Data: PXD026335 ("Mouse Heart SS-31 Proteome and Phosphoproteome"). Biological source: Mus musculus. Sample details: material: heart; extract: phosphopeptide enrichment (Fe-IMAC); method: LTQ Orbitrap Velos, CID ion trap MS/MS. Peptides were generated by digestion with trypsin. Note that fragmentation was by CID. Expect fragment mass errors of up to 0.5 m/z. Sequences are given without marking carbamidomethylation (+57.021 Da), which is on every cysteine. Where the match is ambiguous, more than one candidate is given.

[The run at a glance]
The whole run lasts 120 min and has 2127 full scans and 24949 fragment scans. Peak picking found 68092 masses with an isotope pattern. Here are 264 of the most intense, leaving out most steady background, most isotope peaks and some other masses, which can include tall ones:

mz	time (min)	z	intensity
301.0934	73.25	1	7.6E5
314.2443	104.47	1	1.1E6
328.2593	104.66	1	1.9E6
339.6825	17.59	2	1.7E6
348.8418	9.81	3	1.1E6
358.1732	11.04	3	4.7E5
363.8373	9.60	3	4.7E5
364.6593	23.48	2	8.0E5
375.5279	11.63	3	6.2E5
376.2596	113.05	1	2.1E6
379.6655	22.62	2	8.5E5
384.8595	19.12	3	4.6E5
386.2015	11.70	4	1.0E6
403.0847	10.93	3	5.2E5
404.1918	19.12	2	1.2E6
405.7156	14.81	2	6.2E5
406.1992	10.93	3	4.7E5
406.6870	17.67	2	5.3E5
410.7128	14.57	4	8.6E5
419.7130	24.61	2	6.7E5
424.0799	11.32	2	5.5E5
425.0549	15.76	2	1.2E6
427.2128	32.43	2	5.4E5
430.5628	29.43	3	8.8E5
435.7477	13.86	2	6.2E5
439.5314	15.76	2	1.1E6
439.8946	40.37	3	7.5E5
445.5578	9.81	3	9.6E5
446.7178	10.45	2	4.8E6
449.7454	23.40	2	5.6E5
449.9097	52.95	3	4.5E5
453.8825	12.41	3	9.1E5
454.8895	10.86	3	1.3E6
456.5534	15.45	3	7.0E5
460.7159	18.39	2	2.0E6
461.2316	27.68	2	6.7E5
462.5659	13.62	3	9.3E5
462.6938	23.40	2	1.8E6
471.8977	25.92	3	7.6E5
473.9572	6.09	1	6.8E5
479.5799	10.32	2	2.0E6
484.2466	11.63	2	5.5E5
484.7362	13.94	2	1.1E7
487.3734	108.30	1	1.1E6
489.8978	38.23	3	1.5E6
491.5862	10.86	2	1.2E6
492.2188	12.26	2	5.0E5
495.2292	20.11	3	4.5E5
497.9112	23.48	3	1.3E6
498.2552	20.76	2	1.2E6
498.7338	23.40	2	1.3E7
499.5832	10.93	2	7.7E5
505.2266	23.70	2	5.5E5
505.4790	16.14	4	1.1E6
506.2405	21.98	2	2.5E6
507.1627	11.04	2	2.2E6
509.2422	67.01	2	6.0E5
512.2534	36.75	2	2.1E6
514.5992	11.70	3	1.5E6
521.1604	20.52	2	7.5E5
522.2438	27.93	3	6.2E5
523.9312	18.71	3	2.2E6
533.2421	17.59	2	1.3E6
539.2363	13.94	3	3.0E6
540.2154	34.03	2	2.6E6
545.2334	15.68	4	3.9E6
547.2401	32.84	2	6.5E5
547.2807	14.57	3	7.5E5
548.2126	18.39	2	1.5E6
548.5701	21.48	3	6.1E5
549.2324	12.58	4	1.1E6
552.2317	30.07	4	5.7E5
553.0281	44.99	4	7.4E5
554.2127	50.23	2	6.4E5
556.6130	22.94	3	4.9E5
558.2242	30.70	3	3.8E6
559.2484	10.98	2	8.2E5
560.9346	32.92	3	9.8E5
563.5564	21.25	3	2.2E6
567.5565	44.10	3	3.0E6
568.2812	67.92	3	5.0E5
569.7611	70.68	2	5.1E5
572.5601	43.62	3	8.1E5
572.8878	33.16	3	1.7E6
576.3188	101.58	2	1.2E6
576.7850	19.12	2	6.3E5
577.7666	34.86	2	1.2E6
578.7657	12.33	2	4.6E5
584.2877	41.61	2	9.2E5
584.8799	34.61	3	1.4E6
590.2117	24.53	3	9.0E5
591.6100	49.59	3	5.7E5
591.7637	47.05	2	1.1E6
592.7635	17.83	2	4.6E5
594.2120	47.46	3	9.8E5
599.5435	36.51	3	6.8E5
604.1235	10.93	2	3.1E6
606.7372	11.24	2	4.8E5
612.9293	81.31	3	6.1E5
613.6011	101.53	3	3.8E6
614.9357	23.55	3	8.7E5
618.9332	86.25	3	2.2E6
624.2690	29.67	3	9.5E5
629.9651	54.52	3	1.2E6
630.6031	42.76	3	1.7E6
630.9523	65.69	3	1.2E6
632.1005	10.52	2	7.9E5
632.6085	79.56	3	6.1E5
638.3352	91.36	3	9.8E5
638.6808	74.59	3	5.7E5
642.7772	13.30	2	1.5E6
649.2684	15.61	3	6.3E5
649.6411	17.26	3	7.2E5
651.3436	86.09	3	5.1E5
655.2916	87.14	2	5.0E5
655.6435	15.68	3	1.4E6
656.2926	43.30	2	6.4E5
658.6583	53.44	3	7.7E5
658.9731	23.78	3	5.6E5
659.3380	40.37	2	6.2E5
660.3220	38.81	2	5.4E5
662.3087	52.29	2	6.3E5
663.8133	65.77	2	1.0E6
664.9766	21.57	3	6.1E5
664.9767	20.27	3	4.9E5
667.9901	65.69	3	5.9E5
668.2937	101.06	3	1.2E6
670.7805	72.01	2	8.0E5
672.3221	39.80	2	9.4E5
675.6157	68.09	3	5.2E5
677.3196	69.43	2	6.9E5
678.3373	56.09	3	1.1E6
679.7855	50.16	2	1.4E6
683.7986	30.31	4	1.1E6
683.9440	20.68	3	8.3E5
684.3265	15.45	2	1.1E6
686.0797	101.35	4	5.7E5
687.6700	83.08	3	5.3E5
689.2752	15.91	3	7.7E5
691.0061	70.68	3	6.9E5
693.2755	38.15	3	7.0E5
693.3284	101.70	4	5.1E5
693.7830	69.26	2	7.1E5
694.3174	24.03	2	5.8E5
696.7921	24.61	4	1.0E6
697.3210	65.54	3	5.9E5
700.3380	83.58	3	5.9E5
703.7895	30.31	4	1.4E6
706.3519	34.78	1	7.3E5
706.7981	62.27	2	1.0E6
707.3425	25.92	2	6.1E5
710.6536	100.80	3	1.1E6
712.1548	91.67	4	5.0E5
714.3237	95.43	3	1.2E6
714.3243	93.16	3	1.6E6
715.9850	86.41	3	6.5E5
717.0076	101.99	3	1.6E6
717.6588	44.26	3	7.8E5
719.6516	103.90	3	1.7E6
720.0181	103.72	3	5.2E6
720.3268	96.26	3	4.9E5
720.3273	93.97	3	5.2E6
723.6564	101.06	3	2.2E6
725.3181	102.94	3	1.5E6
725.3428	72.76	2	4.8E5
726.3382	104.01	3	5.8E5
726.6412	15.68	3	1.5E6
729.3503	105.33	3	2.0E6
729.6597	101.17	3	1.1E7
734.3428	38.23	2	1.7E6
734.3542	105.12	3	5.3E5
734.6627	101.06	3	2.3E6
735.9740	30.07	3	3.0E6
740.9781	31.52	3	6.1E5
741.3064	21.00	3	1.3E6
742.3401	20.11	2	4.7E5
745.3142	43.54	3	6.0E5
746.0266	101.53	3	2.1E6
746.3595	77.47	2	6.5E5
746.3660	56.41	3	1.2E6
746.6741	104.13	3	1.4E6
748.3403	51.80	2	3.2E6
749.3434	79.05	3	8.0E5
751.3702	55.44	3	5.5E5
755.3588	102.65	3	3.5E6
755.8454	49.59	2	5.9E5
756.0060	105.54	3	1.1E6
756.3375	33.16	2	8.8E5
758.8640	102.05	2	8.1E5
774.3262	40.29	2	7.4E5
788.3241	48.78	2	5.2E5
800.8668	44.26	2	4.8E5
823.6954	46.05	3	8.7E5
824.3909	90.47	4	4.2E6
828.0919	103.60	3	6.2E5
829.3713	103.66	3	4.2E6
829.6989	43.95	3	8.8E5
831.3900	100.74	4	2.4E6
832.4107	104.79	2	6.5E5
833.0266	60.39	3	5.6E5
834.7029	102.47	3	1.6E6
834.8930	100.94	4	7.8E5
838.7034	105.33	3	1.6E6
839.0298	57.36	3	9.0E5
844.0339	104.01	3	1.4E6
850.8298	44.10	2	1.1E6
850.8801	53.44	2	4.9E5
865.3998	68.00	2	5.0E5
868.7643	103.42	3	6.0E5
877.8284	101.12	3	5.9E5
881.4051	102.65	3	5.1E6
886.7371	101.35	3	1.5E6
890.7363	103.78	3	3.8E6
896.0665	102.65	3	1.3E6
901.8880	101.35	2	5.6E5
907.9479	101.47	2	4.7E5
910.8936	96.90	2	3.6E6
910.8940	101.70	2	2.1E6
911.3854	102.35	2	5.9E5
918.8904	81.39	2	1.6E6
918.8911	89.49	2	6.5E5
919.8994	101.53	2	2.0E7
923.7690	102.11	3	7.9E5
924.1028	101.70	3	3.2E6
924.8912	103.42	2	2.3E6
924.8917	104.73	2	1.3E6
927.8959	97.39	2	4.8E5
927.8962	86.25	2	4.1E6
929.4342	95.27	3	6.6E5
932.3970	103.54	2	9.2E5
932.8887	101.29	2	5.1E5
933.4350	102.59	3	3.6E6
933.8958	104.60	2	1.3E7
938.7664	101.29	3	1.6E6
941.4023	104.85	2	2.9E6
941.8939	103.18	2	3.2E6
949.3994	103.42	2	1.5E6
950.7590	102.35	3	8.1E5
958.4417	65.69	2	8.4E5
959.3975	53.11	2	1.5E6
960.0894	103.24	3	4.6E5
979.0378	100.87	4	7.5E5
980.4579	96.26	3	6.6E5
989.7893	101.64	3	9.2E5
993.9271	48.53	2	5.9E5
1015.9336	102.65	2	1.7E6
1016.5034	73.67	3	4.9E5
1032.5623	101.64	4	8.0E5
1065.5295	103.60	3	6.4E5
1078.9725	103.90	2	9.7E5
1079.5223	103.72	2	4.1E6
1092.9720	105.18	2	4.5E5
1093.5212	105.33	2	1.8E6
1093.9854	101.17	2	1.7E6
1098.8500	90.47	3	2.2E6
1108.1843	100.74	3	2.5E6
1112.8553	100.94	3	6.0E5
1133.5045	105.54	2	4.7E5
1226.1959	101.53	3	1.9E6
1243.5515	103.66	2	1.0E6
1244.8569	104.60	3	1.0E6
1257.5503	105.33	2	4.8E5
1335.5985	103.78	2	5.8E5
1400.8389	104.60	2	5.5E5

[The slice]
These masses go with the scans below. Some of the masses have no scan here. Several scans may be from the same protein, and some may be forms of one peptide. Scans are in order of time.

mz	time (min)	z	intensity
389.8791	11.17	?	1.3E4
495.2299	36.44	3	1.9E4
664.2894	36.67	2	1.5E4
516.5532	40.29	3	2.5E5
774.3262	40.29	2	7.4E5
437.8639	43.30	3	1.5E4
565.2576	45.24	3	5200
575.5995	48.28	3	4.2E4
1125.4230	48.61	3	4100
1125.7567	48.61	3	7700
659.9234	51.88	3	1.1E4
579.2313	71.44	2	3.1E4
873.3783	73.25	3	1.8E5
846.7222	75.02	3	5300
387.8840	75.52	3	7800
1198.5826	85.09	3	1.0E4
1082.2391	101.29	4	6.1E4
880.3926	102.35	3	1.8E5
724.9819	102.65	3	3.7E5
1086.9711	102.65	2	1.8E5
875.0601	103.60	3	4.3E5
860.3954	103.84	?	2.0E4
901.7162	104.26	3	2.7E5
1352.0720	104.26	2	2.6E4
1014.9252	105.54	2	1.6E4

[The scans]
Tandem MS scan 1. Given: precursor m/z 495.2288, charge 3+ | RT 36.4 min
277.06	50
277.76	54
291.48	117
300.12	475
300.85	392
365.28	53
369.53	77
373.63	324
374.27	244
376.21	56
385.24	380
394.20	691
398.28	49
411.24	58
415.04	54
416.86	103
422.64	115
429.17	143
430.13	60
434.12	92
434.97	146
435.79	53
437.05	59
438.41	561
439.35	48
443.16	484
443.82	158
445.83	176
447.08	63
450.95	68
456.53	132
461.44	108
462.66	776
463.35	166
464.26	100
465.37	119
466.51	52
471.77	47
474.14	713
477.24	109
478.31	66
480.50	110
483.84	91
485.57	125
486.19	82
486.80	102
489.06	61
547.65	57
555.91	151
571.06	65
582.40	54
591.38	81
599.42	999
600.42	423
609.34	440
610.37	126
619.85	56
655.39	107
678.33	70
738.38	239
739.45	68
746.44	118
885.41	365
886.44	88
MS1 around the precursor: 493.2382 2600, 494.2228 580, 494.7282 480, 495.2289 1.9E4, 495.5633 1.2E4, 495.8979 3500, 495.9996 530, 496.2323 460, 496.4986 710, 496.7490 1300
Peak assignments: 374.27: y3 +QAR | 599.42: y5 +PQ | 746.44: y6 +M[Oxidation] | 373.63: y6 2+ | 438.41: y7 2+ +E | 609.34: b5 | 738.38: b6 +E | 885.41: b7 +M[Oxidation] | 443.16: b7 2+ | 555.91: b9 2+ +PQ | 582.40: y5-NH3 | 398.28: b4-H3PO4 | 591.38: b5-H2O | 394.20: b7-H3PO4 2+ | 571.06: b10-H3PO4 2+ | 655.39: b11 2+ or y11-H2O 2+ | 462.66: precursor-H3PO4 3+ | 600.42: y5 13C | 610.37: b5 13C | 739.45: b6 13C | 886.44: b7 13C
Match: RAS[Phospho]TIEM[Oxidation]PQQAR
Est. probability: 85%
Other possibilities: RAST[Phospho]IEM[Oxidation]PQQAR (15%)
From: Phospholamban (Pln, P61014)

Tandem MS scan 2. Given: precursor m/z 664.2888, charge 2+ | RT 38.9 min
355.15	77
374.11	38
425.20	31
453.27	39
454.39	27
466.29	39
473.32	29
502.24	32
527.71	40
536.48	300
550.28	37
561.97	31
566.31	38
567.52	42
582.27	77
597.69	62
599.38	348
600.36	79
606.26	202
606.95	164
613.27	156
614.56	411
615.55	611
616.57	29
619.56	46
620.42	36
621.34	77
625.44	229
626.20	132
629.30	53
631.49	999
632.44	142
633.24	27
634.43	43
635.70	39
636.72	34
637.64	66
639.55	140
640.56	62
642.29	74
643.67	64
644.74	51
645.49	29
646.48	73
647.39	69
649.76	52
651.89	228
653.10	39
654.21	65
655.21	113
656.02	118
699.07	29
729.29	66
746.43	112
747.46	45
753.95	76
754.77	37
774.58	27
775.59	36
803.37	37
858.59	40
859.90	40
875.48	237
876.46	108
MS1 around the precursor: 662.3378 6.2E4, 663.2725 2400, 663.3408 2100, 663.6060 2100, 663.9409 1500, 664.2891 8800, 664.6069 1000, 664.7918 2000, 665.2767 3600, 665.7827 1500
Against scan 1, the neutral mass is about 156.10 Da lighter. Shared peaks include scan 1's y5 and y6. Moved by the same mass: that scan's b5 to 453.27 (b4 here).
Peak assignments: 502.24: y4 | 599.38: y5 +P | 746.43: y6 +M[Oxidation] | 875.48: y7 +E | 453.27: b4 | 536.48: y9-H2O 2+ | 355.15: b4-H3PO4 | 631.49: b6-H3PO4 | 425.20: a4 | 615.55: precursor-H3PO4 2+ | 655.21: precursor-H2O 2+ | 600.36: y5 13C | 632.44: b6-H3PO4 13C | 747.46: y6 13C | 876.46: y7 13C
Match: AS[Phospho]TIEM[Oxidation]PQQAR
Est. probability: 70%
Other possibilities: AST[Phospho]IEM[Oxidation]PQQAR (30%)
From: Phospholamban (Pln, P61014)

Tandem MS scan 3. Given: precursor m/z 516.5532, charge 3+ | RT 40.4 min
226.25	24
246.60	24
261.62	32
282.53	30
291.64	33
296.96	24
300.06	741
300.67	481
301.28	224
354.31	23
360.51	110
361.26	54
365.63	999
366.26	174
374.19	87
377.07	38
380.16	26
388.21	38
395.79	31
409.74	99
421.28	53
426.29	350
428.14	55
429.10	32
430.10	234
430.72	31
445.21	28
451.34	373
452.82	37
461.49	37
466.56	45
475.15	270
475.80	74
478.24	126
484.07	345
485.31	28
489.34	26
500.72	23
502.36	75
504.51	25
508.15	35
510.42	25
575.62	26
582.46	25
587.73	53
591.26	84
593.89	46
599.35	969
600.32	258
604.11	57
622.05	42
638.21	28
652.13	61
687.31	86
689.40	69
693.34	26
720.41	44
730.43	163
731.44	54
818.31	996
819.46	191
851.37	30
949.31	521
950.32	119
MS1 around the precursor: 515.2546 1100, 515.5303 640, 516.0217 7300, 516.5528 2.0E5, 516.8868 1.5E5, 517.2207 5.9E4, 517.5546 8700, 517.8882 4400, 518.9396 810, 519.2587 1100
Relative to scan 1, this peptide measures about 63.97 Da heavier. The peaks in common include scan 1's y3 and y5. Moved by the same mass, divided by the ion's charge: that scan's b7 to 949.31, b7 2+ to 475.15, b9 2+ to 587.73.
Peak assignments: 374.19: y3 +QAR | 502.36: y4 +Q | 599.35: y5 +P | 730.43: y6 +M | 365.63: y6 2+ | 430.10: y7 2+ +E | 689.40: b5 | 818.31: b6 +E | 409.74: b6 2+ | 949.31: b7 +M | 475.15: b7 2+ | 587.73: b9 2+ +PQ | 478.24: b4-H3PO4 | 591.26: b5-H3PO4 | 720.41: b6-H3PO4 | 360.51: b6-H3PO4 2+ | 851.37: b7-H3PO4 | 426.29: b7-H3PO4 2+ | 638.21: b11-H3PO4 2+ | 687.31: b11 2+ or y11-H2O 2+ | 484.07: precursor-H3PO4 3+ | 600.32: y5 13C | 731.44: y6 13C | 819.46: b6 13C | 950.32: b7 13C
Match: RAS[Phospho]T[Phospho]IEMPQQAR
Est. probability: 99%
From: Phospholamban (Pln, P61014)

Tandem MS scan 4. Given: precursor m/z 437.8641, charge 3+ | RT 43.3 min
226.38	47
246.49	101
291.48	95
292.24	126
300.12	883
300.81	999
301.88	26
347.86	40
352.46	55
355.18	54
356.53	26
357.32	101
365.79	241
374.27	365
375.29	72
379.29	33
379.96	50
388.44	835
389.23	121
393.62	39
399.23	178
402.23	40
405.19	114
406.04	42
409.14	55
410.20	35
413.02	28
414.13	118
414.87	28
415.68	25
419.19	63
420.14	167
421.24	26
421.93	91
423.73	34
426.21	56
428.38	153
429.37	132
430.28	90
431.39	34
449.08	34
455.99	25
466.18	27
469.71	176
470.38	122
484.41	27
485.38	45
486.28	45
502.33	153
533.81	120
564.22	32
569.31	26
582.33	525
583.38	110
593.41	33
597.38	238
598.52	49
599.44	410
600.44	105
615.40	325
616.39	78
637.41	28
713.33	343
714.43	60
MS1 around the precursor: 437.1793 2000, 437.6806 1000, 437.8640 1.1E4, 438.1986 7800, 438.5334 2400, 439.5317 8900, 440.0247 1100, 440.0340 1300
Against scan 3, the neutral mass is about 236.07 Da lighter. The peaks in common include scan 3's y3, y4, y5 and y6 2+. Shifted by that mass, divided by the ion's charge: that scan's b6 to 582.33 (b5 here), b7 to 713.33 (b6 here), b9 2+ to 469.71 (b8 2+ here).
Peak assignments: 374.27: y3 +QAR | 502.33: y4 +Q | 599.44: y5 +P | 300.12: y5 2+ | 365.79: y6 2+ +M | 582.33: b5 | 713.33: b6 +M | 469.71: b8 2+ +PQ | 533.81: b9 2+ +Q | 615.40: b6-H3PO4 | 375.29: y3 13C | 583.38: b5 13C | 600.44: y5 13C | 616.39: b6-H3PO4 13C | 714.43: b6 13C
Match: AS[Phospho]TIEMPQQAR
Est. probability: 65%
Other possibilities: AST[Phospho]IEMPQQAR (35%)
From: Phospholamban (Pln, P61014)

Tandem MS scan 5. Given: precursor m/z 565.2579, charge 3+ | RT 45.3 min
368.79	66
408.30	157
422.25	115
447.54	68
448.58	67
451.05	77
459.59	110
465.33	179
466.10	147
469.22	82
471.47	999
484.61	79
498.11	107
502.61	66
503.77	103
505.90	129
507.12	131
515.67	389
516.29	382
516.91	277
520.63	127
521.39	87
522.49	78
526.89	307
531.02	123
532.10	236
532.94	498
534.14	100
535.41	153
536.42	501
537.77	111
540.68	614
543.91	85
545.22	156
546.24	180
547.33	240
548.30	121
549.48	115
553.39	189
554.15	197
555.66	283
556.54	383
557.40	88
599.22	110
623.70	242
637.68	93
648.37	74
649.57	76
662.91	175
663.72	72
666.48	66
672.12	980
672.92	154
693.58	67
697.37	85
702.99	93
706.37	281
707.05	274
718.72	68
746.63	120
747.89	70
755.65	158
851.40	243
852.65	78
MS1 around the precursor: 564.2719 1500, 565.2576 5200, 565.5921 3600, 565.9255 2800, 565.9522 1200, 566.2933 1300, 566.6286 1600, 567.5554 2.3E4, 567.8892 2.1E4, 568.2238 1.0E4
Peak assignments: 851.40: y8 | 672.12: y13 2+ | 422.25: b8 2+ | 706.37: b7 or y14-H2O 2+ | 532.94: precursor-H3PO4 3+
Match: S[Phospho]PSPLSGHGSQSFPTK
Est. probability: 55%
Other possibilities: SPS[Phospho]PLSGHGSQSFPTK (35%)
From: Microtubule-associated serine/threonine-protein kinase 2 (Mast2, Q60592)

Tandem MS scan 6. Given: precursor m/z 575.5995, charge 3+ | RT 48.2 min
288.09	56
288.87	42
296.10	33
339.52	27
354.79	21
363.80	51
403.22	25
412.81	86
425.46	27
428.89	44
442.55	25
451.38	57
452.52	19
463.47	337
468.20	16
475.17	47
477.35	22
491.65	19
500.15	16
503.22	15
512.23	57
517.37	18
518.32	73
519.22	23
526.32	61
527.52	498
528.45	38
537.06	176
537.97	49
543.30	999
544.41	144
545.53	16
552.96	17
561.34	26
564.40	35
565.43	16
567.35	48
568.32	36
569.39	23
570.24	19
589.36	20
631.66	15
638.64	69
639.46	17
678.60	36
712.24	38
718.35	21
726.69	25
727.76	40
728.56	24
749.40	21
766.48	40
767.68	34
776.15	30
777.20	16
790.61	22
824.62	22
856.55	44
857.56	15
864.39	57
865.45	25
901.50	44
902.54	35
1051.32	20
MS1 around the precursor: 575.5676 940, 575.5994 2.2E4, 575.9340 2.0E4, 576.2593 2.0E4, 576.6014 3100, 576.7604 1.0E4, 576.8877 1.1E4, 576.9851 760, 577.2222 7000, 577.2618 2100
Peak assignments: 412.81: y7 2+ | 477.35: y8 2+ +E | 901.50: b7 | 451.38: b7 2+ | 363.80: y7-H3PO4 2+ | 537.06: y9-H2O 2+ | 589.36: y11-H3PO4 2+ | 543.30: precursor-H3PO4 3+
Match: [Acetyl]-MEFGKHEPGS[Phospho]SLKR
Est. probability: 75%
Other possibilities: [Acetyl]-MEFGKHEPGSS[Phospho]LKR (25%)
From: Isoform 4 of Muscular LMNA-interacting protein (Mlip, Q5FW52-4) (or a close relative)

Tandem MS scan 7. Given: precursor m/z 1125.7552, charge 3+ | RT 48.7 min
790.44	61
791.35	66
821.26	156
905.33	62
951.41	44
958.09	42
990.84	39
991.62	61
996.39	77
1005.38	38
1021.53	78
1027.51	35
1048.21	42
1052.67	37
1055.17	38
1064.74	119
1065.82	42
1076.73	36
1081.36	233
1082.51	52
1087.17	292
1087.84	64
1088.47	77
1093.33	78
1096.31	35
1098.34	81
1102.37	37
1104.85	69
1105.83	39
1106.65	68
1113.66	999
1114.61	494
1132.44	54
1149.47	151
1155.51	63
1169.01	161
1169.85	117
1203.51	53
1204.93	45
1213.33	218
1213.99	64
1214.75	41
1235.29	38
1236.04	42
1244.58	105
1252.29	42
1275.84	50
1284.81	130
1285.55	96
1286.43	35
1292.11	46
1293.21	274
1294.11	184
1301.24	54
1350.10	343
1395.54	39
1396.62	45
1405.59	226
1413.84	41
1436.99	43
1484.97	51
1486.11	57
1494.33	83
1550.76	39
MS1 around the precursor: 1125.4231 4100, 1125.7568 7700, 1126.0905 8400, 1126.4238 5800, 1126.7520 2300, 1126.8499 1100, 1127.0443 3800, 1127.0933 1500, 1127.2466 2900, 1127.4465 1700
Peak assignments: 821.26: y15 2+ | 1113.66: y20 2+ | 1213.33: y22 2+ +AQ | 1350.10: y24 2+ +LC | 1494.33: y26 2+ +CQ | 790.44: b6 | 1021.53: b8 +CA | 1149.47: b9 +Q | 1169.01: y21-H2O 2+ | 1244.58: y23-H3PO4 2+ | 1132.44: b9-NH3
Match: DCLCQLCAQPM[Oxidation]SSS[Phospho]PKEASCSSN[Deamidated]CAGCGR
Est. probability: 75%
From: Actin-binding LIM protein 1 (Ablim1, Q8K4G5), if the peptide is right

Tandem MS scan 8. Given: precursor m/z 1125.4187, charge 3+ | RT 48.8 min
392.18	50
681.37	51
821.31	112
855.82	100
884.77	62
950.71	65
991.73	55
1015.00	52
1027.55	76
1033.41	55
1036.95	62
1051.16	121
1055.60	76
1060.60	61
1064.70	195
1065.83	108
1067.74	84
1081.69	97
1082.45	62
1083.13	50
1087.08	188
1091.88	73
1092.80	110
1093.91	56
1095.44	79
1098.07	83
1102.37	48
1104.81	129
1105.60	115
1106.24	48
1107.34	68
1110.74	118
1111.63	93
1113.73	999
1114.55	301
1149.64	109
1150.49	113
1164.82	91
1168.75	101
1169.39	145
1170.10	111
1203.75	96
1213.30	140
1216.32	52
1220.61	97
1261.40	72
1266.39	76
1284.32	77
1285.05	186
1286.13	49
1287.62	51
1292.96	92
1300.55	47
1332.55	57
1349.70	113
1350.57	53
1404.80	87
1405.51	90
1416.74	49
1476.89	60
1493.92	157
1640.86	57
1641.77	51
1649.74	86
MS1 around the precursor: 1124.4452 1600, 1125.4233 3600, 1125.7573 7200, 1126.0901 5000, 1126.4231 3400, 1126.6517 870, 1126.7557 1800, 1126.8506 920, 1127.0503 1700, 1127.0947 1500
Peak assignments: 392.18: y3 +CGR | 821.31: y15 2+ | 1113.73: y20 2+ | 1213.30: y22 2+ +AQ | 1292.96: y23 2+ +C | 1349.70: y24 2+ +L | 1493.92: y26 2+ +CQ | 1087.08: y28 3+ +CL | 1149.64: b9 | 1300.55: y24-H3PO4 2+ | 1404.80: y25-H2O 2+ | 1064.70: y20-H3PO4 2+ or y19 2+ | 1092.80: precursor-H3PO4 3+
Match: DCLCQLCAQPM[Oxidation]SSS[Phospho]PKEASCSSNCAGCGR
Est. probability: 35%
Other possibilities: DCLCQLCAQPM[Oxidation]SSSPKEASCSS[Phospho]NCAGCGR (20%); DCLCQLCAQPM[Oxidation]SSSPKEASCS[Phospho]SNCAGCGR (15%); DCLCQLCAQPM[Oxidation]SSSPKEAS[Phospho]CSSNCAGCGR (10%)
From: Actin-binding LIM protein 1 (Ablim1, Q8K4G5), if the peptide is right

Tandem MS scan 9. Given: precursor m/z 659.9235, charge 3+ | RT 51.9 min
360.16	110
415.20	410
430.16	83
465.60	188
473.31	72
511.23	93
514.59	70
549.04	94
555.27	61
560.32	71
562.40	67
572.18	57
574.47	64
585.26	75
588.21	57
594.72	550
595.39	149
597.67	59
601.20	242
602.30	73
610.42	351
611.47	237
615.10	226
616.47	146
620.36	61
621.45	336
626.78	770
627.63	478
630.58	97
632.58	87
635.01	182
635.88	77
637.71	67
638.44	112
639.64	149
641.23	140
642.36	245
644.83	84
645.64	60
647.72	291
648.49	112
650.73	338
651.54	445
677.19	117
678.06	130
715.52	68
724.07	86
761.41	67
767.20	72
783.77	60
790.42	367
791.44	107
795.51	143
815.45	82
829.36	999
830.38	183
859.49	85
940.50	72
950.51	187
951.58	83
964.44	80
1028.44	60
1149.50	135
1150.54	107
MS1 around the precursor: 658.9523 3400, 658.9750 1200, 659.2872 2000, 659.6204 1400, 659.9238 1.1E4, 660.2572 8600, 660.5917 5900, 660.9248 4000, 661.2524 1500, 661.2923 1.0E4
Peak assignments: 585.26: y5 | 829.36: y7 +PM[Oxidation] | 415.20: y7 2+ | 1028.44: y9 +AQ | 594.72: y10 2+ +C | 651.54: y11 2+ +L | 715.52: y12 2+ +Q | 795.51: y13 2+ +C | 549.04: b4 | 677.19: b5 +Q | 790.42: b6 +L | 950.51: b7 +C | 511.23: b8 2+ +A | 1149.50: b9 +Q | 940.50: y8-NH3 | 615.10: b10-H2O 2+ | 791.44: b6 13C | 830.38: y7 13C | 951.58: b7 13C | 1150.54: b9 13C
Match: DCLCQLCAQPM[Oxidation]SSS[Phospho]PK
Est. probability: 60%
Other possibilities: DCLCQLCAQPM[Oxidation]SS[Phospho]SPK (20%); DCLCQLCAQPM[Oxidation]S[Phospho]SSPK (15%)
From: Actin-binding LIM protein 1 (Ablim1, Q8K4G5)

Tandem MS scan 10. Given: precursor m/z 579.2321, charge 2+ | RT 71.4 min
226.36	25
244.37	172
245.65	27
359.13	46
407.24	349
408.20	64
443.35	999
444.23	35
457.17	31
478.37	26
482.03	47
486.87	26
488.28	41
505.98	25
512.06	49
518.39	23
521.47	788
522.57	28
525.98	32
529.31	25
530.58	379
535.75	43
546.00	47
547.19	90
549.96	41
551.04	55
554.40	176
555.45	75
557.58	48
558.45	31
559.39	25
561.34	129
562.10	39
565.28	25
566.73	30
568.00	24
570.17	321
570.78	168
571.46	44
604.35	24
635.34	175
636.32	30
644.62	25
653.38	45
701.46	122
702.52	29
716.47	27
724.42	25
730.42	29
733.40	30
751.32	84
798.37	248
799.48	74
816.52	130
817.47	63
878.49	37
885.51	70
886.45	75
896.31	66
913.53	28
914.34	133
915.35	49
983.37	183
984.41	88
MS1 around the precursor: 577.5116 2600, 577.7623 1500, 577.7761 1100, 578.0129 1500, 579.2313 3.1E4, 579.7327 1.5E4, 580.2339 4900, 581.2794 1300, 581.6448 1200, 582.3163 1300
Peak assignments: 244.37: y2 +PK | 407.24: y3 +Y | 554.40: y4 +F | 701.46: y5 +F | 816.52: y6 +D | 983.37: y7 +S[Phospho] | 535.75: y8 2+ +S | 457.17: b4 | 604.35: b5 +F | 751.32: b6 +F | 914.34: b7 +Y | 798.37: y6-H2O | 885.51: y7-H3PO4 | 443.35: y7-H3PO4 2+ | 359.13: b4-H3PO4 | 653.38: b6-H3PO4 | 733.40: b6-H2O | 896.31: b7-H2O | 913.53: b8-H3PO4 | 530.58: precursor-H3PO4 2+ | 570.17: precursor-H2O 2+ | 408.20: y3 13C | 555.45: y4 13C | 702.52: y5 13C | 817.47: y6 13C | 915.35: b7 13C | 984.41: y7 13C
Match: SSS[Phospho]DFFYPK
Est. probability: 95%
From: Actin-binding LIM protein 1 (Ablim1, Q8K4G5)

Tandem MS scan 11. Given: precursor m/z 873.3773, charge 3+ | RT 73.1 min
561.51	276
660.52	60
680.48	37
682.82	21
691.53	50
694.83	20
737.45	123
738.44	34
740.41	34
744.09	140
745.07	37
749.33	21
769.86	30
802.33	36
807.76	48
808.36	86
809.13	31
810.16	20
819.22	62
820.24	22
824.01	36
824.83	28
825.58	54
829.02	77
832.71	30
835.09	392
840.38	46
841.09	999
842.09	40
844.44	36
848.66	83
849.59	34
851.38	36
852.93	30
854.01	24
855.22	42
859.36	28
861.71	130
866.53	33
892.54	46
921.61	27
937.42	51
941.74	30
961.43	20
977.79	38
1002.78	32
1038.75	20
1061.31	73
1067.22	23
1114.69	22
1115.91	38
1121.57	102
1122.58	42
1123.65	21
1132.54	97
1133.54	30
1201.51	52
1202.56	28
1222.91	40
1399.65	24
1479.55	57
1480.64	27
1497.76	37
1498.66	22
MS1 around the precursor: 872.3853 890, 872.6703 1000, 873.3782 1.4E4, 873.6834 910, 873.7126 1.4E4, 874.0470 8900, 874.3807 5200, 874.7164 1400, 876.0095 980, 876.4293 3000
Peak assignments: 680.48: y5 | 737.45: y6 +G | 866.53: y7 +E | 937.42: y8 +A | 1121.57: y10 +PS | 561.51: y10 2+ | 660.52: y12 2+ +PT | 744.09: y13 2+ +S[Phospho] | 1132.54: b10 | 1497.76: b13 +S[Phospho]PT | 694.83: y13-H3PO4 2+ | 1399.65: b13-H3PO4 | 892.54: b17-H3PO4 2+ | 841.09: precursor-H3PO4 3+ | 738.44: y6 13C | 1122.58: y10 13C | 1133.54: b10 13C | 1498.66: b13 13C
Match: [Gln->pyro-Glu]-QSLGES[Phospho]PRTLS[Phospho]PTPSAEGYQDVR
Est. probability: 65%
Other possibilities: [Gln->pyro-Glu]-QS[Phospho]LGESPRTLS[Phospho]PTPSAEGYQDVR (25%)
From: Actin-binding LIM protein 1 (Ablim1, Q8K4G5)

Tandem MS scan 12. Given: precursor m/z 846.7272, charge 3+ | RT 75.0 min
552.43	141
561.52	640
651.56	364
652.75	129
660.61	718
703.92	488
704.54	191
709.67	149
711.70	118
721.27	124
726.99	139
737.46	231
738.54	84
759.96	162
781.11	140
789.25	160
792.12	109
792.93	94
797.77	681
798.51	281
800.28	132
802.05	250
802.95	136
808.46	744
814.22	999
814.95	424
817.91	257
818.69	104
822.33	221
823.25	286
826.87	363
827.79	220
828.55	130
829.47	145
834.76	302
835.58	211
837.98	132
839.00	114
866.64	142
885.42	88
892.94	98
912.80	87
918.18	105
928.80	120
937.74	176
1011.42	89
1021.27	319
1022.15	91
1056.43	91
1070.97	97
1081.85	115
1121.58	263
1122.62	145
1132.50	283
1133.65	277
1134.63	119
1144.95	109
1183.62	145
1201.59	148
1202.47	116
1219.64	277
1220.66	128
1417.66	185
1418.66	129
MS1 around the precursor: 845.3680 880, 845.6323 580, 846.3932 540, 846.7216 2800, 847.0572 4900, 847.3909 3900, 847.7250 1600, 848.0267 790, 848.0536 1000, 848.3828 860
Peak assignments: 737.46: y6 | 1121.58: y10 | 703.92: y13 2+ +SPT | 937.74: y17 2+ | 1021.27: y18 2+ +S[Phospho] | 1132.50: b10 | 1219.64: b11 +S | 1417.66: b13 +PT | 709.67: b13 2+ | 1011.42: b19 2+ | 651.56: y12-H2O 2+ | 1201.59: b11-H2O | 561.52: b11-H3PO4 2+ or y10 2+ | 660.61: y12 2+ or b13-H3PO4 2+ | 814.22: precursor-H3PO4 3+ | 738.54: y6 13C | 1122.62: y10 13C | 1202.47: b11-H2O 13C | 1220.66: b11 13C | 1418.66: b13 13C
Match: [Gln->pyro-Glu]-QSLGES[Phospho]PRTLSPTPSAEGYQDVR
Est. probability: 45%
Other possibilities: [Gln->pyro-Glu]-QS[Phospho]LGESPRTLSPTPSAEGYQDVR (25%); [Gln->pyro-Glu]-QSLGESPRTLS[Phospho]PTPSAEGYQDVR (10%); [Gln->pyro-Glu]-QSLGESPRT[Phospho]LSPTPSAEGYQDVR (5%)
From: Actin-binding LIM protein 1 (Ablim1, Q8K4G5)

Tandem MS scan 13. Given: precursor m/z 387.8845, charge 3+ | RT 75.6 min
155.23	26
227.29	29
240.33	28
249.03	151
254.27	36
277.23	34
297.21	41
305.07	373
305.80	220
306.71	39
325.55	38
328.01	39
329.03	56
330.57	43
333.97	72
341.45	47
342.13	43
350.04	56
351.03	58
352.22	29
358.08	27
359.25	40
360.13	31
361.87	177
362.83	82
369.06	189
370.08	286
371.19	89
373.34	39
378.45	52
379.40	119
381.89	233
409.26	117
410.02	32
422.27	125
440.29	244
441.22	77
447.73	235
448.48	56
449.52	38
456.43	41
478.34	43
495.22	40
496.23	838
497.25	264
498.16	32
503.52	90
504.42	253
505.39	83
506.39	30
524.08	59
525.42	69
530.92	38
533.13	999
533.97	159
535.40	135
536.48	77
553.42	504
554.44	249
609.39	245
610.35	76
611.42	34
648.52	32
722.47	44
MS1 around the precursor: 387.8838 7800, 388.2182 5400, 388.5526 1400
Peak assignments: 359.25: y3 +PDK | 496.23: y4 +H | 609.39: y5 +L | 305.07: y5 2+ | 722.47: y6 +L | 361.87: y6 2+ | 440.29: b4 | 553.42: b5 +L | 422.27: b4-H2O | 535.40: b5-H2O | 381.89: precursor-H2O 3+ | 441.22: b4 13C | 497.25: y4 13C | 554.44: b5 13C | 610.35: y5 13C
Match: [Gln->pyro-Glu]-QQSLLLHPDK
Est. probability: 90%
From: Large T antigen (L factor type I (LF1), Q04187)

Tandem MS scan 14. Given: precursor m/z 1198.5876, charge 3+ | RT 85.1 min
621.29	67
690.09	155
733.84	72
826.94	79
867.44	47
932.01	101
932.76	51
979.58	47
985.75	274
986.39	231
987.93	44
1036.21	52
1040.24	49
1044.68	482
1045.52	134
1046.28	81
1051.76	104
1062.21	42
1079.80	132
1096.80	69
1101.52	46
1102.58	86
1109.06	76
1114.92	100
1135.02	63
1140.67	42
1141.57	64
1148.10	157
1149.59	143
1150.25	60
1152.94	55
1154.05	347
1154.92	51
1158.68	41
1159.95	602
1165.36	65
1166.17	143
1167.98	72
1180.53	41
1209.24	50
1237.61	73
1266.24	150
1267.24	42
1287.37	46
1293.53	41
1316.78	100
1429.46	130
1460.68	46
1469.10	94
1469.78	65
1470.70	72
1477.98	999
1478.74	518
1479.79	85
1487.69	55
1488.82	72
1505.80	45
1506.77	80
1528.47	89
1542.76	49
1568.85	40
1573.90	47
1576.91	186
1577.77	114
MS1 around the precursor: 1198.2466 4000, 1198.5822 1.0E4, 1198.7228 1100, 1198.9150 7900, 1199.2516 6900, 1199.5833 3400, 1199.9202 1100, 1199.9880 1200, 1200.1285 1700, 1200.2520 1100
Peak assignments: 1154.05: y10 | 690.09: y12 2+ +PQ | 932.01: y17 2+ | 1044.68: y19 2+ +PQ | 1109.06: y20 2+ +E | 1209.24: y22 2+ +SL | 1237.61: y23 2+ +G | 1266.24: y24 2+ +G | 1316.78: y25 2+ +T | 1429.46: y27 2+ +PQ | 1477.98: y28 2+ +P | 985.75: y28 3+ | 1528.47: y29 2+ +T | 1051.76: y30 3+ +P | 1505.80: b15 | 867.44: y7-NH3 | 621.29: b6-H2O | 1101.52: b11-H2O | 1102.58: b11-NH3 | 1487.69: b15-H2O | 1576.91: y30 2+ or y14-H2O | 1154.92: y10 13C
Match: TAST[Phospho]PTPPQTGGSLEPQPNGESPQVAVIIRPDDR as its M+1 isotope
Est. probability: 45%
Other possibilities: TAS[Phospho]TPTPPQTGGSLEPQPNGESPQVAVIIRPDDR as its M+1 isotope (30%); T[Phospho]ASTPTPPQTGGSLEPQPNGESPQVAVIIRPDDR as its M+1 isotope (10%)
From: Eukaryotic translation initiation factor 4 gamma 1 (Eif4g1, Q6NZJ6)

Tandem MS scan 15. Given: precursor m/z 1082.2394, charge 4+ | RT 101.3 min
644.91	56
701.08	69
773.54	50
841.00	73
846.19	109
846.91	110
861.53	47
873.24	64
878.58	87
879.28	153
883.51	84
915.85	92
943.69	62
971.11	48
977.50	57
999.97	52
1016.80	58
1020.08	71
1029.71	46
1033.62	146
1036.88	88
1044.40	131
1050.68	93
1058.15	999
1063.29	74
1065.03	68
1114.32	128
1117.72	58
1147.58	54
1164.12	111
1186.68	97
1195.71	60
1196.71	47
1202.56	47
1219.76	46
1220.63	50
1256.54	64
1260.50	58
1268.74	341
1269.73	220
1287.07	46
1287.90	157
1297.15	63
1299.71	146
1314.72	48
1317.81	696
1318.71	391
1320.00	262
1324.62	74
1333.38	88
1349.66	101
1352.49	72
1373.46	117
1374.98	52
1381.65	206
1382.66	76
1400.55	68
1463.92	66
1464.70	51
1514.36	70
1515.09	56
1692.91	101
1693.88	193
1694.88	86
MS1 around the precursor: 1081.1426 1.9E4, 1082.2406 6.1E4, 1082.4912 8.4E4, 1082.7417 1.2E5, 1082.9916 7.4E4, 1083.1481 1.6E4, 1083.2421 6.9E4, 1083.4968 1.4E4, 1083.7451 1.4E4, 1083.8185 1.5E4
Peak assignments: 1033.62: y8 | 1020.08: y16 2+ | 1114.32: y18 2+ +TS | 1195.71: y19 2+ +Y | 1317.81: y21 2+ +PF | 1463.92: y23 2+ +YE | 1514.36: y24 2+ +T | 1381.65: y33 3+ | 861.53: b7 | 1186.68: b10 +PDL | 1299.71: b11 +I | 701.08: b12 2+ +T | 1692.91: b14 +YE | 846.91: b14 2+ | 1050.68: b17 2+ +PFY | 1220.63: y10-H3PO4 | 971.11: y16-H3PO4 2+ | 1065.03: y18-H3PO4 2+ | 1333.38: y22-H3PO4 2+ | 1164.12: b20-H2O 2+ | 1320.00: b33-H3PO4 3+ | 1268.74: y21-H3PO4 2+ or y20 2+ | 1058.15: precursor-H3PO4 4+
Match: AIYDIERPDLITYEPFYTSGYEDKQERQS[Phospho]LGES[Phospho]PR
Est. probability: 50%
Other possibilities: AIYDIERPDLITYEPFYTS[Phospho]GYEDKQERQSLGES[Phospho]PR (20%); AIYDIERPDLITYEPFYTSGY[Phospho]EDKQERQSLGES[Phospho]PR (5%); AIYDIERPDLITYEPFYT[Phospho]SGYEDKQERQSLGES[Phospho]PR (5%)
From: Actin-binding LIM protein 1 (Ablim1, Q8K4G5), if the peptide is right

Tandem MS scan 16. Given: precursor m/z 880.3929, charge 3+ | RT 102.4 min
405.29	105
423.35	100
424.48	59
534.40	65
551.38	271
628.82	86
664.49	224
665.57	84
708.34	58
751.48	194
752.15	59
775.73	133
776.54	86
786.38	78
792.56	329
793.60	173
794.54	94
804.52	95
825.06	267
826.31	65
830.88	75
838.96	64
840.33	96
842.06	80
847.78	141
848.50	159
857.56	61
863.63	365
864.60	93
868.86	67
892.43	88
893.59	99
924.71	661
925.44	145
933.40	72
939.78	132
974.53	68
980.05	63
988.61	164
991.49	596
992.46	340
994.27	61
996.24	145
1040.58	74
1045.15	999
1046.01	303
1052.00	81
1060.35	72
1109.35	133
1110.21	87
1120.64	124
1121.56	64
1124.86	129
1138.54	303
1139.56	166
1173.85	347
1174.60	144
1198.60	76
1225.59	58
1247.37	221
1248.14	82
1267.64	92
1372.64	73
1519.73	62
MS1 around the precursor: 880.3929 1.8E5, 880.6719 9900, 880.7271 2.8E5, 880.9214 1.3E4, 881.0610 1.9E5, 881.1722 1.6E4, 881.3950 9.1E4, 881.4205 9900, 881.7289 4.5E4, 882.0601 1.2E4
Peak assignments: 423.35: y3 +EFK | 551.38: y4 +Q | 664.49: y5 +I | 792.56: y6 +Q | 863.63: y7 +A | 1120.64: y9 +EQ | 1267.64: y10 +F | 892.43: b8 | 991.49: b9 +V | 1138.54: b10 +F | 1225.59: b11 +S | 1372.64: b12 +M[Oxidation] | 1519.73: b13 +F | 924.71: b16 2+ +EQA | 988.61: b17 2+ +Q | 1045.15: b18 2+ +I | 1109.35: b19 2+ +Q | 1173.85: b20 2+ +E | 1247.37: b21 2+ +F | 405.29: y3-H2O | 534.40: y4-NH3 | 893.59: b9-H3PO4 | 1040.58: b10-H3PO4 | 939.78: b17-H3PO4 2+ | 996.24: b18-H3PO4 2+ | 1060.35: b19-H3PO4 2+ | 1124.86: b20-H3PO4 2+ | 751.48: y12 2+ or b13-H2O 2+ | 825.06: b14 2+ or y13 2+ | 847.78: precursor-H3PO4 3+ | 665.57: y5 13C | 793.60: y6 13C | 864.60: y7 13C | 992.46: b9 13C | 1139.56: b10 13C
Match: [Gln->pyro-Glu]-QAQRGSS[Phospho]NVFSM[Oxidation]FEQAQIQEFK
Est. probability: 70%
Other possibilities: [Gln->pyro-Glu]-QAQRGS[Phospho]SNVFSM[Oxidation]FEQAQIQEFK (25%)
From: Myosin regulatory light chain 2, atrial isoform (Myl7, Q9QVP4)

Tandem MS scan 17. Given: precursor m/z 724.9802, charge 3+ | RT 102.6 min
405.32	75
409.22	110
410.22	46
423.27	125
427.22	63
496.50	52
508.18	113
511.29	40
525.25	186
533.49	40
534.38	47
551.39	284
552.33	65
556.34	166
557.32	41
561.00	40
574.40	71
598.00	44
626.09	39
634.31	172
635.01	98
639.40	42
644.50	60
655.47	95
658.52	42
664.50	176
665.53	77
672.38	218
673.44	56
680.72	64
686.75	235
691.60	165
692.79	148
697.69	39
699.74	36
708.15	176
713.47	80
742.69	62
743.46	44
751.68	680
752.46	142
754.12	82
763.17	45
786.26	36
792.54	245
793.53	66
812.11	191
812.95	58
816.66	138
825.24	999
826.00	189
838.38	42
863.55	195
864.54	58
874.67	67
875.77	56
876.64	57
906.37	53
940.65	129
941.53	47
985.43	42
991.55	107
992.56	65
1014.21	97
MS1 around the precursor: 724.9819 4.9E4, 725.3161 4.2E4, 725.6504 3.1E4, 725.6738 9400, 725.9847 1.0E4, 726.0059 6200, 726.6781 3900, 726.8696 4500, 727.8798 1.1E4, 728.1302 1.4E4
Peak assignments: 423.27: y3 +EFK | 551.39: y4 +Q | 664.50: y5 +I | 792.54: y6 +Q | 863.55: y7 +A | 991.55: y8 +Q | 561.00: y9 2+ +E | 634.31: y10 2+ +F | 708.15: y11 2+ +M[Oxidation] | 751.68: y12 2+ +S | 825.24: y13 2+ +F | 874.67: y14 2+ +V | 525.25: b5 | 672.38: b6 +F | 906.37: b8 +SM[Oxidation] | 691.60: b12 2+ | 812.11: b14 2+ +QI | 940.65: b16 2+ +QE | 1014.21: b17 2+ +F | 405.32: y3-H2O | 534.38: y4-NH3 | 409.22: b4-NH3 | 427.22: b5-H3PO4 | 574.40: b6-H3PO4 | 552.33: y4 13C | 665.53: y5 13C | 673.44: b6 13C | 793.53: y6 13C | 864.54: y7 13C | 992.56: y8 13C
Match: GSS[Phospho]NVFSM[Oxidation]FEQAQIQEFK
Est. probability: 50%
Other possibilities: GS[Phospho]SNVFSM[Oxidation]FEQAQIQEFK (45%)
From: Myosin regulatory light chain 2, atrial isoform (Myl7, Q9QVP4)

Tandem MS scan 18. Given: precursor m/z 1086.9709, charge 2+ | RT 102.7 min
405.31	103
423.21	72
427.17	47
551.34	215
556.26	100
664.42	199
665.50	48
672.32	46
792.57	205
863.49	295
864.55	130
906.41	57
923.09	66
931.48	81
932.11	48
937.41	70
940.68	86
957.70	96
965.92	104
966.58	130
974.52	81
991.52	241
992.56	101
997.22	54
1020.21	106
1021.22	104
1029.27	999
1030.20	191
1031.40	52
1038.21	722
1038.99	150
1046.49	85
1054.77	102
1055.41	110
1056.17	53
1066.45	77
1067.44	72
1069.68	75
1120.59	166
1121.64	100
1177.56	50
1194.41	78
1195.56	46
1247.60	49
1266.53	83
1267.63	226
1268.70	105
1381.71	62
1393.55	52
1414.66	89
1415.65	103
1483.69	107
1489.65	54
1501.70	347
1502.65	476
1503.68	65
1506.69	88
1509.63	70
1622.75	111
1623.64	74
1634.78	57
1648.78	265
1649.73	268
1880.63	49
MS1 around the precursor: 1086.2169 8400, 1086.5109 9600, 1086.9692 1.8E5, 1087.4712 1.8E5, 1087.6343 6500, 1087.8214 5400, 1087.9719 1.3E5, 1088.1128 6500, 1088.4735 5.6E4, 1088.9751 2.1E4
Peak assignments: 423.21: y3 +EFK | 551.34: y4 +Q | 664.42: y5 +I | 792.57: y6 +Q | 863.49: y7 +A | 991.52: y8 +Q | 1120.59: y9 +E | 1267.63: y10 +F | 1414.66: y11 +M[Oxidation] | 1501.70: y12 +S | 1648.78: y13 +F | 931.48: y15 2+ +NV | 672.32: b6 | 906.41: b8 +SM[Oxidation] | 1381.71: b12 | 1509.63: b13 +Q | 1622.75: b14 +I | 405.31: y3-H2O | 974.52: y8-NH3 | 1483.69: y12-H2O | 965.92: y16-H3PO4 2+ | 427.17: b5-H3PO4 | 1038.21: precursor-H3PO4 2+ | 665.50: y5 13C | 864.55: y7 13C | 992.56: y8 13C | 1121.64: y9 13C | 1268.70: y10 13C | 1623.64: b14 13C | 1649.73: y13 13C
Match: GSS[Phospho]NVFSM[Oxidation]FEQAQIQEFK
Est. probability: 90%
Other possibilities: GS[Phospho]SNVFSM[Oxidation]FEQAQIQEFK (5%)
From: Myosin regulatory light chain 2, atrial isoform (Myl7, Q9QVP4)

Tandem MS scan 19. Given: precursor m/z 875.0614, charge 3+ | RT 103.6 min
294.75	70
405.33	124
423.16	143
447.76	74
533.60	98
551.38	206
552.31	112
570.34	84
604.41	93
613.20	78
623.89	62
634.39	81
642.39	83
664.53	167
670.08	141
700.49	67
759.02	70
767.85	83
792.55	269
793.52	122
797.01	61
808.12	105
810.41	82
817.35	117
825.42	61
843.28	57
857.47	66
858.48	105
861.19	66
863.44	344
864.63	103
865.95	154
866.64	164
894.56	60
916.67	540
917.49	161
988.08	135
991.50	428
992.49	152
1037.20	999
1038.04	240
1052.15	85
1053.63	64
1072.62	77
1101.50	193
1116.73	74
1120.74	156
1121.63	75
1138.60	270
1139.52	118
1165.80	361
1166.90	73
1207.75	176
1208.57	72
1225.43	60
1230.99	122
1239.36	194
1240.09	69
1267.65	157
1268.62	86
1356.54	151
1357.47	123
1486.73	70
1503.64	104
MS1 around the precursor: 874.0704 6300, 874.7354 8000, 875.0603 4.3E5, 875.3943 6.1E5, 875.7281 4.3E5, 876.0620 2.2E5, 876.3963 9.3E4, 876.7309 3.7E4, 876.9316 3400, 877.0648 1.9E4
Peak assignments: 423.16: y3 +EFK | 551.38: y4 +Q | 664.53: y5 +I | 792.55: y6 +Q | 863.44: y7 +A | 1120.74: y9 +EQ | 1267.65: y10 +F | 634.39: y10 2+ | 866.64: y14 2+ | 1138.60: b10 | 1225.43: b11 +S | 613.20: b11 2+ | 1356.54: b12 +M | 1503.64: b13 +F | 916.67: b16 2+ +EQA | 1037.20: b18 2+ +QI | 1165.80: b20 2+ +QE | 1239.36: b21 2+ +F | 405.33: y3-H2O | 857.47: y14-H2O 2+ | 604.41: b11-H2O 2+ | 670.08: b12-H2O 2+ | 1486.73: b13-NH3 | 767.85: b14-H3PO4 2+ | 988.08: b18-H3PO4 2+ | 1052.15: b19-H3PO4 2+ | 1116.73: b20-H3PO4 2+ | 808.12: b14-H2O 2+ or y13-H2O 2+ | 991.50: b9 or y8 | 793.52: y6 13C | 864.63: y7 13C | 1139.52: b10 13C | 1268.62: y10 13C | 1357.47: b12 13C
Match: [Gln->pyro-Glu]-QAQRGS[Phospho]SNVFSMFEQAQIQEFK
Est. probability: 45%
Other possibilities: [Gln->pyro-Glu]-QAQRGSS[Phospho]NVFSMFEQAQIQEFK (40%); [Gln->pyro-Glu]-QAQRGSSNVFS[Phospho]MFEQAQIQEFK (10%)
From: Myosin regulatory light chain 2, atrial isoform (Myl7, Q9QVP4)

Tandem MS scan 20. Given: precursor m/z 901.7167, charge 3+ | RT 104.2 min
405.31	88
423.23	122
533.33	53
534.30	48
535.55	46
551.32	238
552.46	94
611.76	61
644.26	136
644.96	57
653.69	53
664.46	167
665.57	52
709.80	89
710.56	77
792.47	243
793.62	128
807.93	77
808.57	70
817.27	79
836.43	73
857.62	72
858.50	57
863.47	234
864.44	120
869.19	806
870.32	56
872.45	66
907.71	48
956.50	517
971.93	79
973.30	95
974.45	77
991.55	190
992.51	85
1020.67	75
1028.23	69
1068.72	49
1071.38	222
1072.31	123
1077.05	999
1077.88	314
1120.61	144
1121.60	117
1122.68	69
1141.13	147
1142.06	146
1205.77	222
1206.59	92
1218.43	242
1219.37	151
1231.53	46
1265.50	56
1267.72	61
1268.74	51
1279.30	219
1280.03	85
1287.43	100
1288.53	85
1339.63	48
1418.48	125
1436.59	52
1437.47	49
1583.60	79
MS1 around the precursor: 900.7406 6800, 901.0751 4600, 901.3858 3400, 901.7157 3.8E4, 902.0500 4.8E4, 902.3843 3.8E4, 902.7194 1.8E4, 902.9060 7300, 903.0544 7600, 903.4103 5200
Against scan 18, this peptide measures about 530.20 Da heavier. Recurring here: that scan's y3, y4, y5, y6, y7, y8, y9 and y10. Moved by the same mass: scan 18's b8 to 1436.59 (b12 here).
Peak assignments: 423.23: y3 +EFK | 551.32: y4 +Q | 664.46: y5 +I | 792.47: y6 +Q | 863.47: y7 +A | 991.55: y8 +Q | 1120.61: y9 +E | 1267.72: y10 +F | 1071.38: b9 | 1218.43: b10 +F | 1436.59: b12 +SM | 1583.60: b13 +F | 956.50: b16 2+ +EQA | 1020.67: b17 2+ +Q | 1077.05: b18 2+ +I | 1141.13: b19 2+ +Q | 1205.77: b20 2+ +E | 1279.30: b21 2+ +F | 405.31: y3-H2O | 533.33: y4-H2O | 857.62: y14-H2O 2+ | 644.26: b11-H2O 2+ | 1418.48: b12-H2O | 709.80: b12-H2O 2+ | 907.71: b16-H3PO4 2+ | 1028.23: b18-H3PO4 2+ | 1287.43: b11-H2O or y21-H2O 2+ | 869.19: precursor-H3PO4 3+ | 552.46: y4 13C | 665.57: y5 13C | 793.62: y6 13C | 864.44: y7 13C | 992.51: y8 13C | 1072.31: b9 13C | 1121.60: y9 13C | 1219.37: b10 13C | 1268.74: y10 13C | 1437.47: b12 13C
Match: [Gln->pyro-Glu]-QAQRGS[Phospho]S[Phospho]NVFSMFEQAQIQEFK
Est. probability: 98%
From: Myosin regulatory light chain 2, atrial isoform (Myl7, Q9QVP4)

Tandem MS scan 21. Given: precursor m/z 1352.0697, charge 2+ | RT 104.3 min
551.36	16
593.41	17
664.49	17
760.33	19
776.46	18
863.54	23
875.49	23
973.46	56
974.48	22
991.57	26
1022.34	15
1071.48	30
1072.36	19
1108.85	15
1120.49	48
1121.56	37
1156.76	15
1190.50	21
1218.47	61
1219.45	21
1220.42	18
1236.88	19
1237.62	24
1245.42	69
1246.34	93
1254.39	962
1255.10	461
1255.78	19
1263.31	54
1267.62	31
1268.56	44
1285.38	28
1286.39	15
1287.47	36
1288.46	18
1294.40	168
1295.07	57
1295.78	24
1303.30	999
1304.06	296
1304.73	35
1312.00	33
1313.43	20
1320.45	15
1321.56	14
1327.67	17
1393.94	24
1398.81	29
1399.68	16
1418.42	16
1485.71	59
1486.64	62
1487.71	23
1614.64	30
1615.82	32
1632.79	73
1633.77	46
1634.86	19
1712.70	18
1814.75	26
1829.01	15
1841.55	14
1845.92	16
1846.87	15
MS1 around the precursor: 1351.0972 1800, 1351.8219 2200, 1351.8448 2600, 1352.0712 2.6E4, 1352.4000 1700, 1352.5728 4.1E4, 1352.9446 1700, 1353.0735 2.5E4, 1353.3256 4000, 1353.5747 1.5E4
The same neutral mass as scan 20, at another charge and at about the same time. The peaks in common include scan 20's b9, b10, y7, y8 and y10.
Peak assignments: 863.54: y7 | 991.57: y8 +Q | 1267.62: y10 +FE | 1398.81: y11 +M | 1632.79: y13 +FS | 1071.48: b9 | 1218.47: b10 +F | 593.41: b6-H3PO4 | 760.33: b7-H3PO4 | 973.46: b9-H3PO4 | 1287.47: b11-H2O | 1614.64: b14-H3PO4 | 1190.50: a10 | 1303.30: precursor-H3PO4 2+ | 1072.36: b9 13C | 1219.45: b10 13C | 1399.68: y11 13C | 1633.77: y13 13C
Match: [Gln->pyro-Glu]-QAQRGS[Phospho]S[Phospho]NVFSMFEQAQIQEFK
Est. probability: 99%
From: Myosin regulatory light chain 2, atrial isoform (Myl7, Q9QVP4)

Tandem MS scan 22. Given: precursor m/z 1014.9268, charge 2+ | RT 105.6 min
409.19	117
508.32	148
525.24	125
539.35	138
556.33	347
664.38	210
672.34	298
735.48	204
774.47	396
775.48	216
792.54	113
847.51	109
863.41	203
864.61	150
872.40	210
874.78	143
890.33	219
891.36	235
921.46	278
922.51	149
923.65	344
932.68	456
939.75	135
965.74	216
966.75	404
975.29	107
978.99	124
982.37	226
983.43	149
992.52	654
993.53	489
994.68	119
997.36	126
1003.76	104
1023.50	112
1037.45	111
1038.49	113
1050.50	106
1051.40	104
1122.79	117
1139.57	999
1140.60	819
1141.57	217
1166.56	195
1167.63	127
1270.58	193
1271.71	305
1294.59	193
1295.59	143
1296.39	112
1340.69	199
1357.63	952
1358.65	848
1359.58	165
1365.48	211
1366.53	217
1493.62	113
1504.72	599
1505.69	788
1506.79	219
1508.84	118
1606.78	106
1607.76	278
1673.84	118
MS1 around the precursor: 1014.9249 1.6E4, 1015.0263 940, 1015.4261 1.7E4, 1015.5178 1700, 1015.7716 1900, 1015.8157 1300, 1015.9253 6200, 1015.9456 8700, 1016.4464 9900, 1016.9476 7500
Relative to scan 18, this peptide measures about 144.09 Da lighter. The peaks in common include scan 18's b6. Shifted by that mass: scan 18's b13 to 1365.48 (b12 here), y11 to 1270.58 (y10 here), y12 to 1357.63 (y11 here), y13 to 1504.72 (y12 here).
Peak assignments: 664.38: y5 | 735.48: y6 +A | 863.41: y7 +Q | 992.52: y8 +E | 1139.57: y9 +F | 1270.58: y10 +M | 1357.63: y11 +S | 1504.72: y12 +F | 525.24: b5 | 672.34: b6 +F | 890.33: b8 +SM | 1037.45: b9 +F | 1166.56: b10 +E | 1294.59: b11 +Q | 1365.48: b12 +A | 1493.62: b13 +Q | 1606.78: b14 +I | 409.19: b4-NH3 | 508.32: b5-NH3 | 872.40: b8-H2O | 993.53: y8 13C | 1140.60: y9 13C | 1167.63: b10 13C | 1295.59: b11 13C | 1358.65: y11 13C | 1366.53: b12 13C
Match: GSS[Phospho]NVFSMFEQAQIQEF
Est. probability: 50%
Other possibilities: GS[Phospho]SNVFSMFEQAQIQEF (45%)
From: Myosin regulatory light chain 2, atrial isoform (Myl7, Q9QVP4)

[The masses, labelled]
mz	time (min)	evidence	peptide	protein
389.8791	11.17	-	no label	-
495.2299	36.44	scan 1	RAS[Phospho]TIEM[Oxidation]PQQAR (site uncertain)	Pln
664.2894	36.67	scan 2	AS[Phospho]TIEM[Oxidation]PQQAR (site uncertain)	Pln
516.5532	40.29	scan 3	RAS[Phospho]T[Phospho]IEMPQQAR	Pln
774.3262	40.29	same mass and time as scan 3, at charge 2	RAS[Phospho]T[Phospho]IEMPQQAR	Pln
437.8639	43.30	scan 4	AS[Phospho]TIEMPQQAR (site uncertain)	Pln
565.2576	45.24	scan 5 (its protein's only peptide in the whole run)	S[Phospho]PSPLSGHGSQSFPTK (site uncertain)	Mast2 (rests on one peptide)
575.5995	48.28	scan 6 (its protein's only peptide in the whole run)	[Acetyl]-MEFGKHEPGS[Phospho]SLKR (site uncertain)	Mlip (or a close relative) (rests on one peptide)
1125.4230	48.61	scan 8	DCLCQLCAQPM[Oxidation]SSS[Phospho]PKEASCSSNCAGCGR (only a guess)	Ablim1, if the peptide is right
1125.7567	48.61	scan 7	DCLCQLCAQPM[Oxidation]SSS[Phospho]PKEASCSSN[Deamidated]CAGCGR (uncertain)	Ablim1, if the peptide is right
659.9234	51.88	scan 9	DCLCQLCAQPM[Oxidation]SSS[Phospho]PK (site uncertain)	Ablim1
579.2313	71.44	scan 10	SSS[Phospho]DFFYPK	Ablim1
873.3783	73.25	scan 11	[Gln->pyro-Glu]-QSLGES[Phospho]PRTLS[Phospho]PTPSAEGYQDVR (site uncertain)	Ablim1
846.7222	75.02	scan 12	[Gln->pyro-Glu]-QSLGES[Phospho]PRTLSPTPSAEGYQDVR (site uncertain)	Ablim1
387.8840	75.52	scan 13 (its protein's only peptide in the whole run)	[Gln->pyro-Glu]-QQSLLLHPDK	L factor type I (LF1) (rests on one peptide)
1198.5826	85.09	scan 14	TAST[Phospho]PTPPQTGGSLEPQPNGESPQVAVIIRPDDR as its M+1 isotope (site uncertain)	Eif4g1
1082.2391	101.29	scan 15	AIYDIERPDLITYEPFYTSGYEDKQERQS[Phospho]LGES[Phospho]PR (uncertain)	Ablim1, if the peptide is right
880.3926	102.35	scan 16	[Gln->pyro-Glu]-QAQRGSS[Phospho]NVFSM[Oxidation]FEQAQIQEFK (site uncertain)	Myl7
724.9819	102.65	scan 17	GSS[Phospho]NVFSM[Oxidation]FEQAQIQEFK (site uncertain)	Myl7
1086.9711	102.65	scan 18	GSS[Phospho]NVFSM[Oxidation]FEQAQIQEFK (site uncertain)	Myl7
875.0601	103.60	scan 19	[Gln->pyro-Glu]-QAQRGS[Phospho]SNVFSMFEQAQIQEFK (site uncertain)	Myl7
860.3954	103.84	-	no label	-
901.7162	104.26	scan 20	[Gln->pyro-Glu]-QAQRGS[Phospho]S[Phospho]NVFSMFEQAQIQEFK	Myl7
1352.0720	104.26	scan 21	[Gln->pyro-Glu]-QAQRGS[Phospho]S[Phospho]NVFSMFEQAQIQEFK	Myl7
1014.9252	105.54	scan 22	GSS[Phospho]NVFSMFEQAQIQEF (site uncertain)	Myl7

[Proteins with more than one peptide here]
- Scans 1, 2, 3 and 4: 2 peptides of Phospholamban (Pln, P61014). These scans cover residues 14-25 of its 52 residues.
- Scans 9, 10, 11 and 12: 3 peptides of Actin-binding LIM protein 1 (Ablim1, Q8K4G5). These scans cover residues 203-218, 354-362 and 465-487 of its 861 residues. Scans 7, 8 and 15 may belong here too.
- Scans 16, 17, 18, 19, 20, 21 and 22: 3 peptides of Myosin regulatory light chain 2, atrial isoform (Myl7, Q9QVP4). These scans cover residues 17-38 of its 175 residues.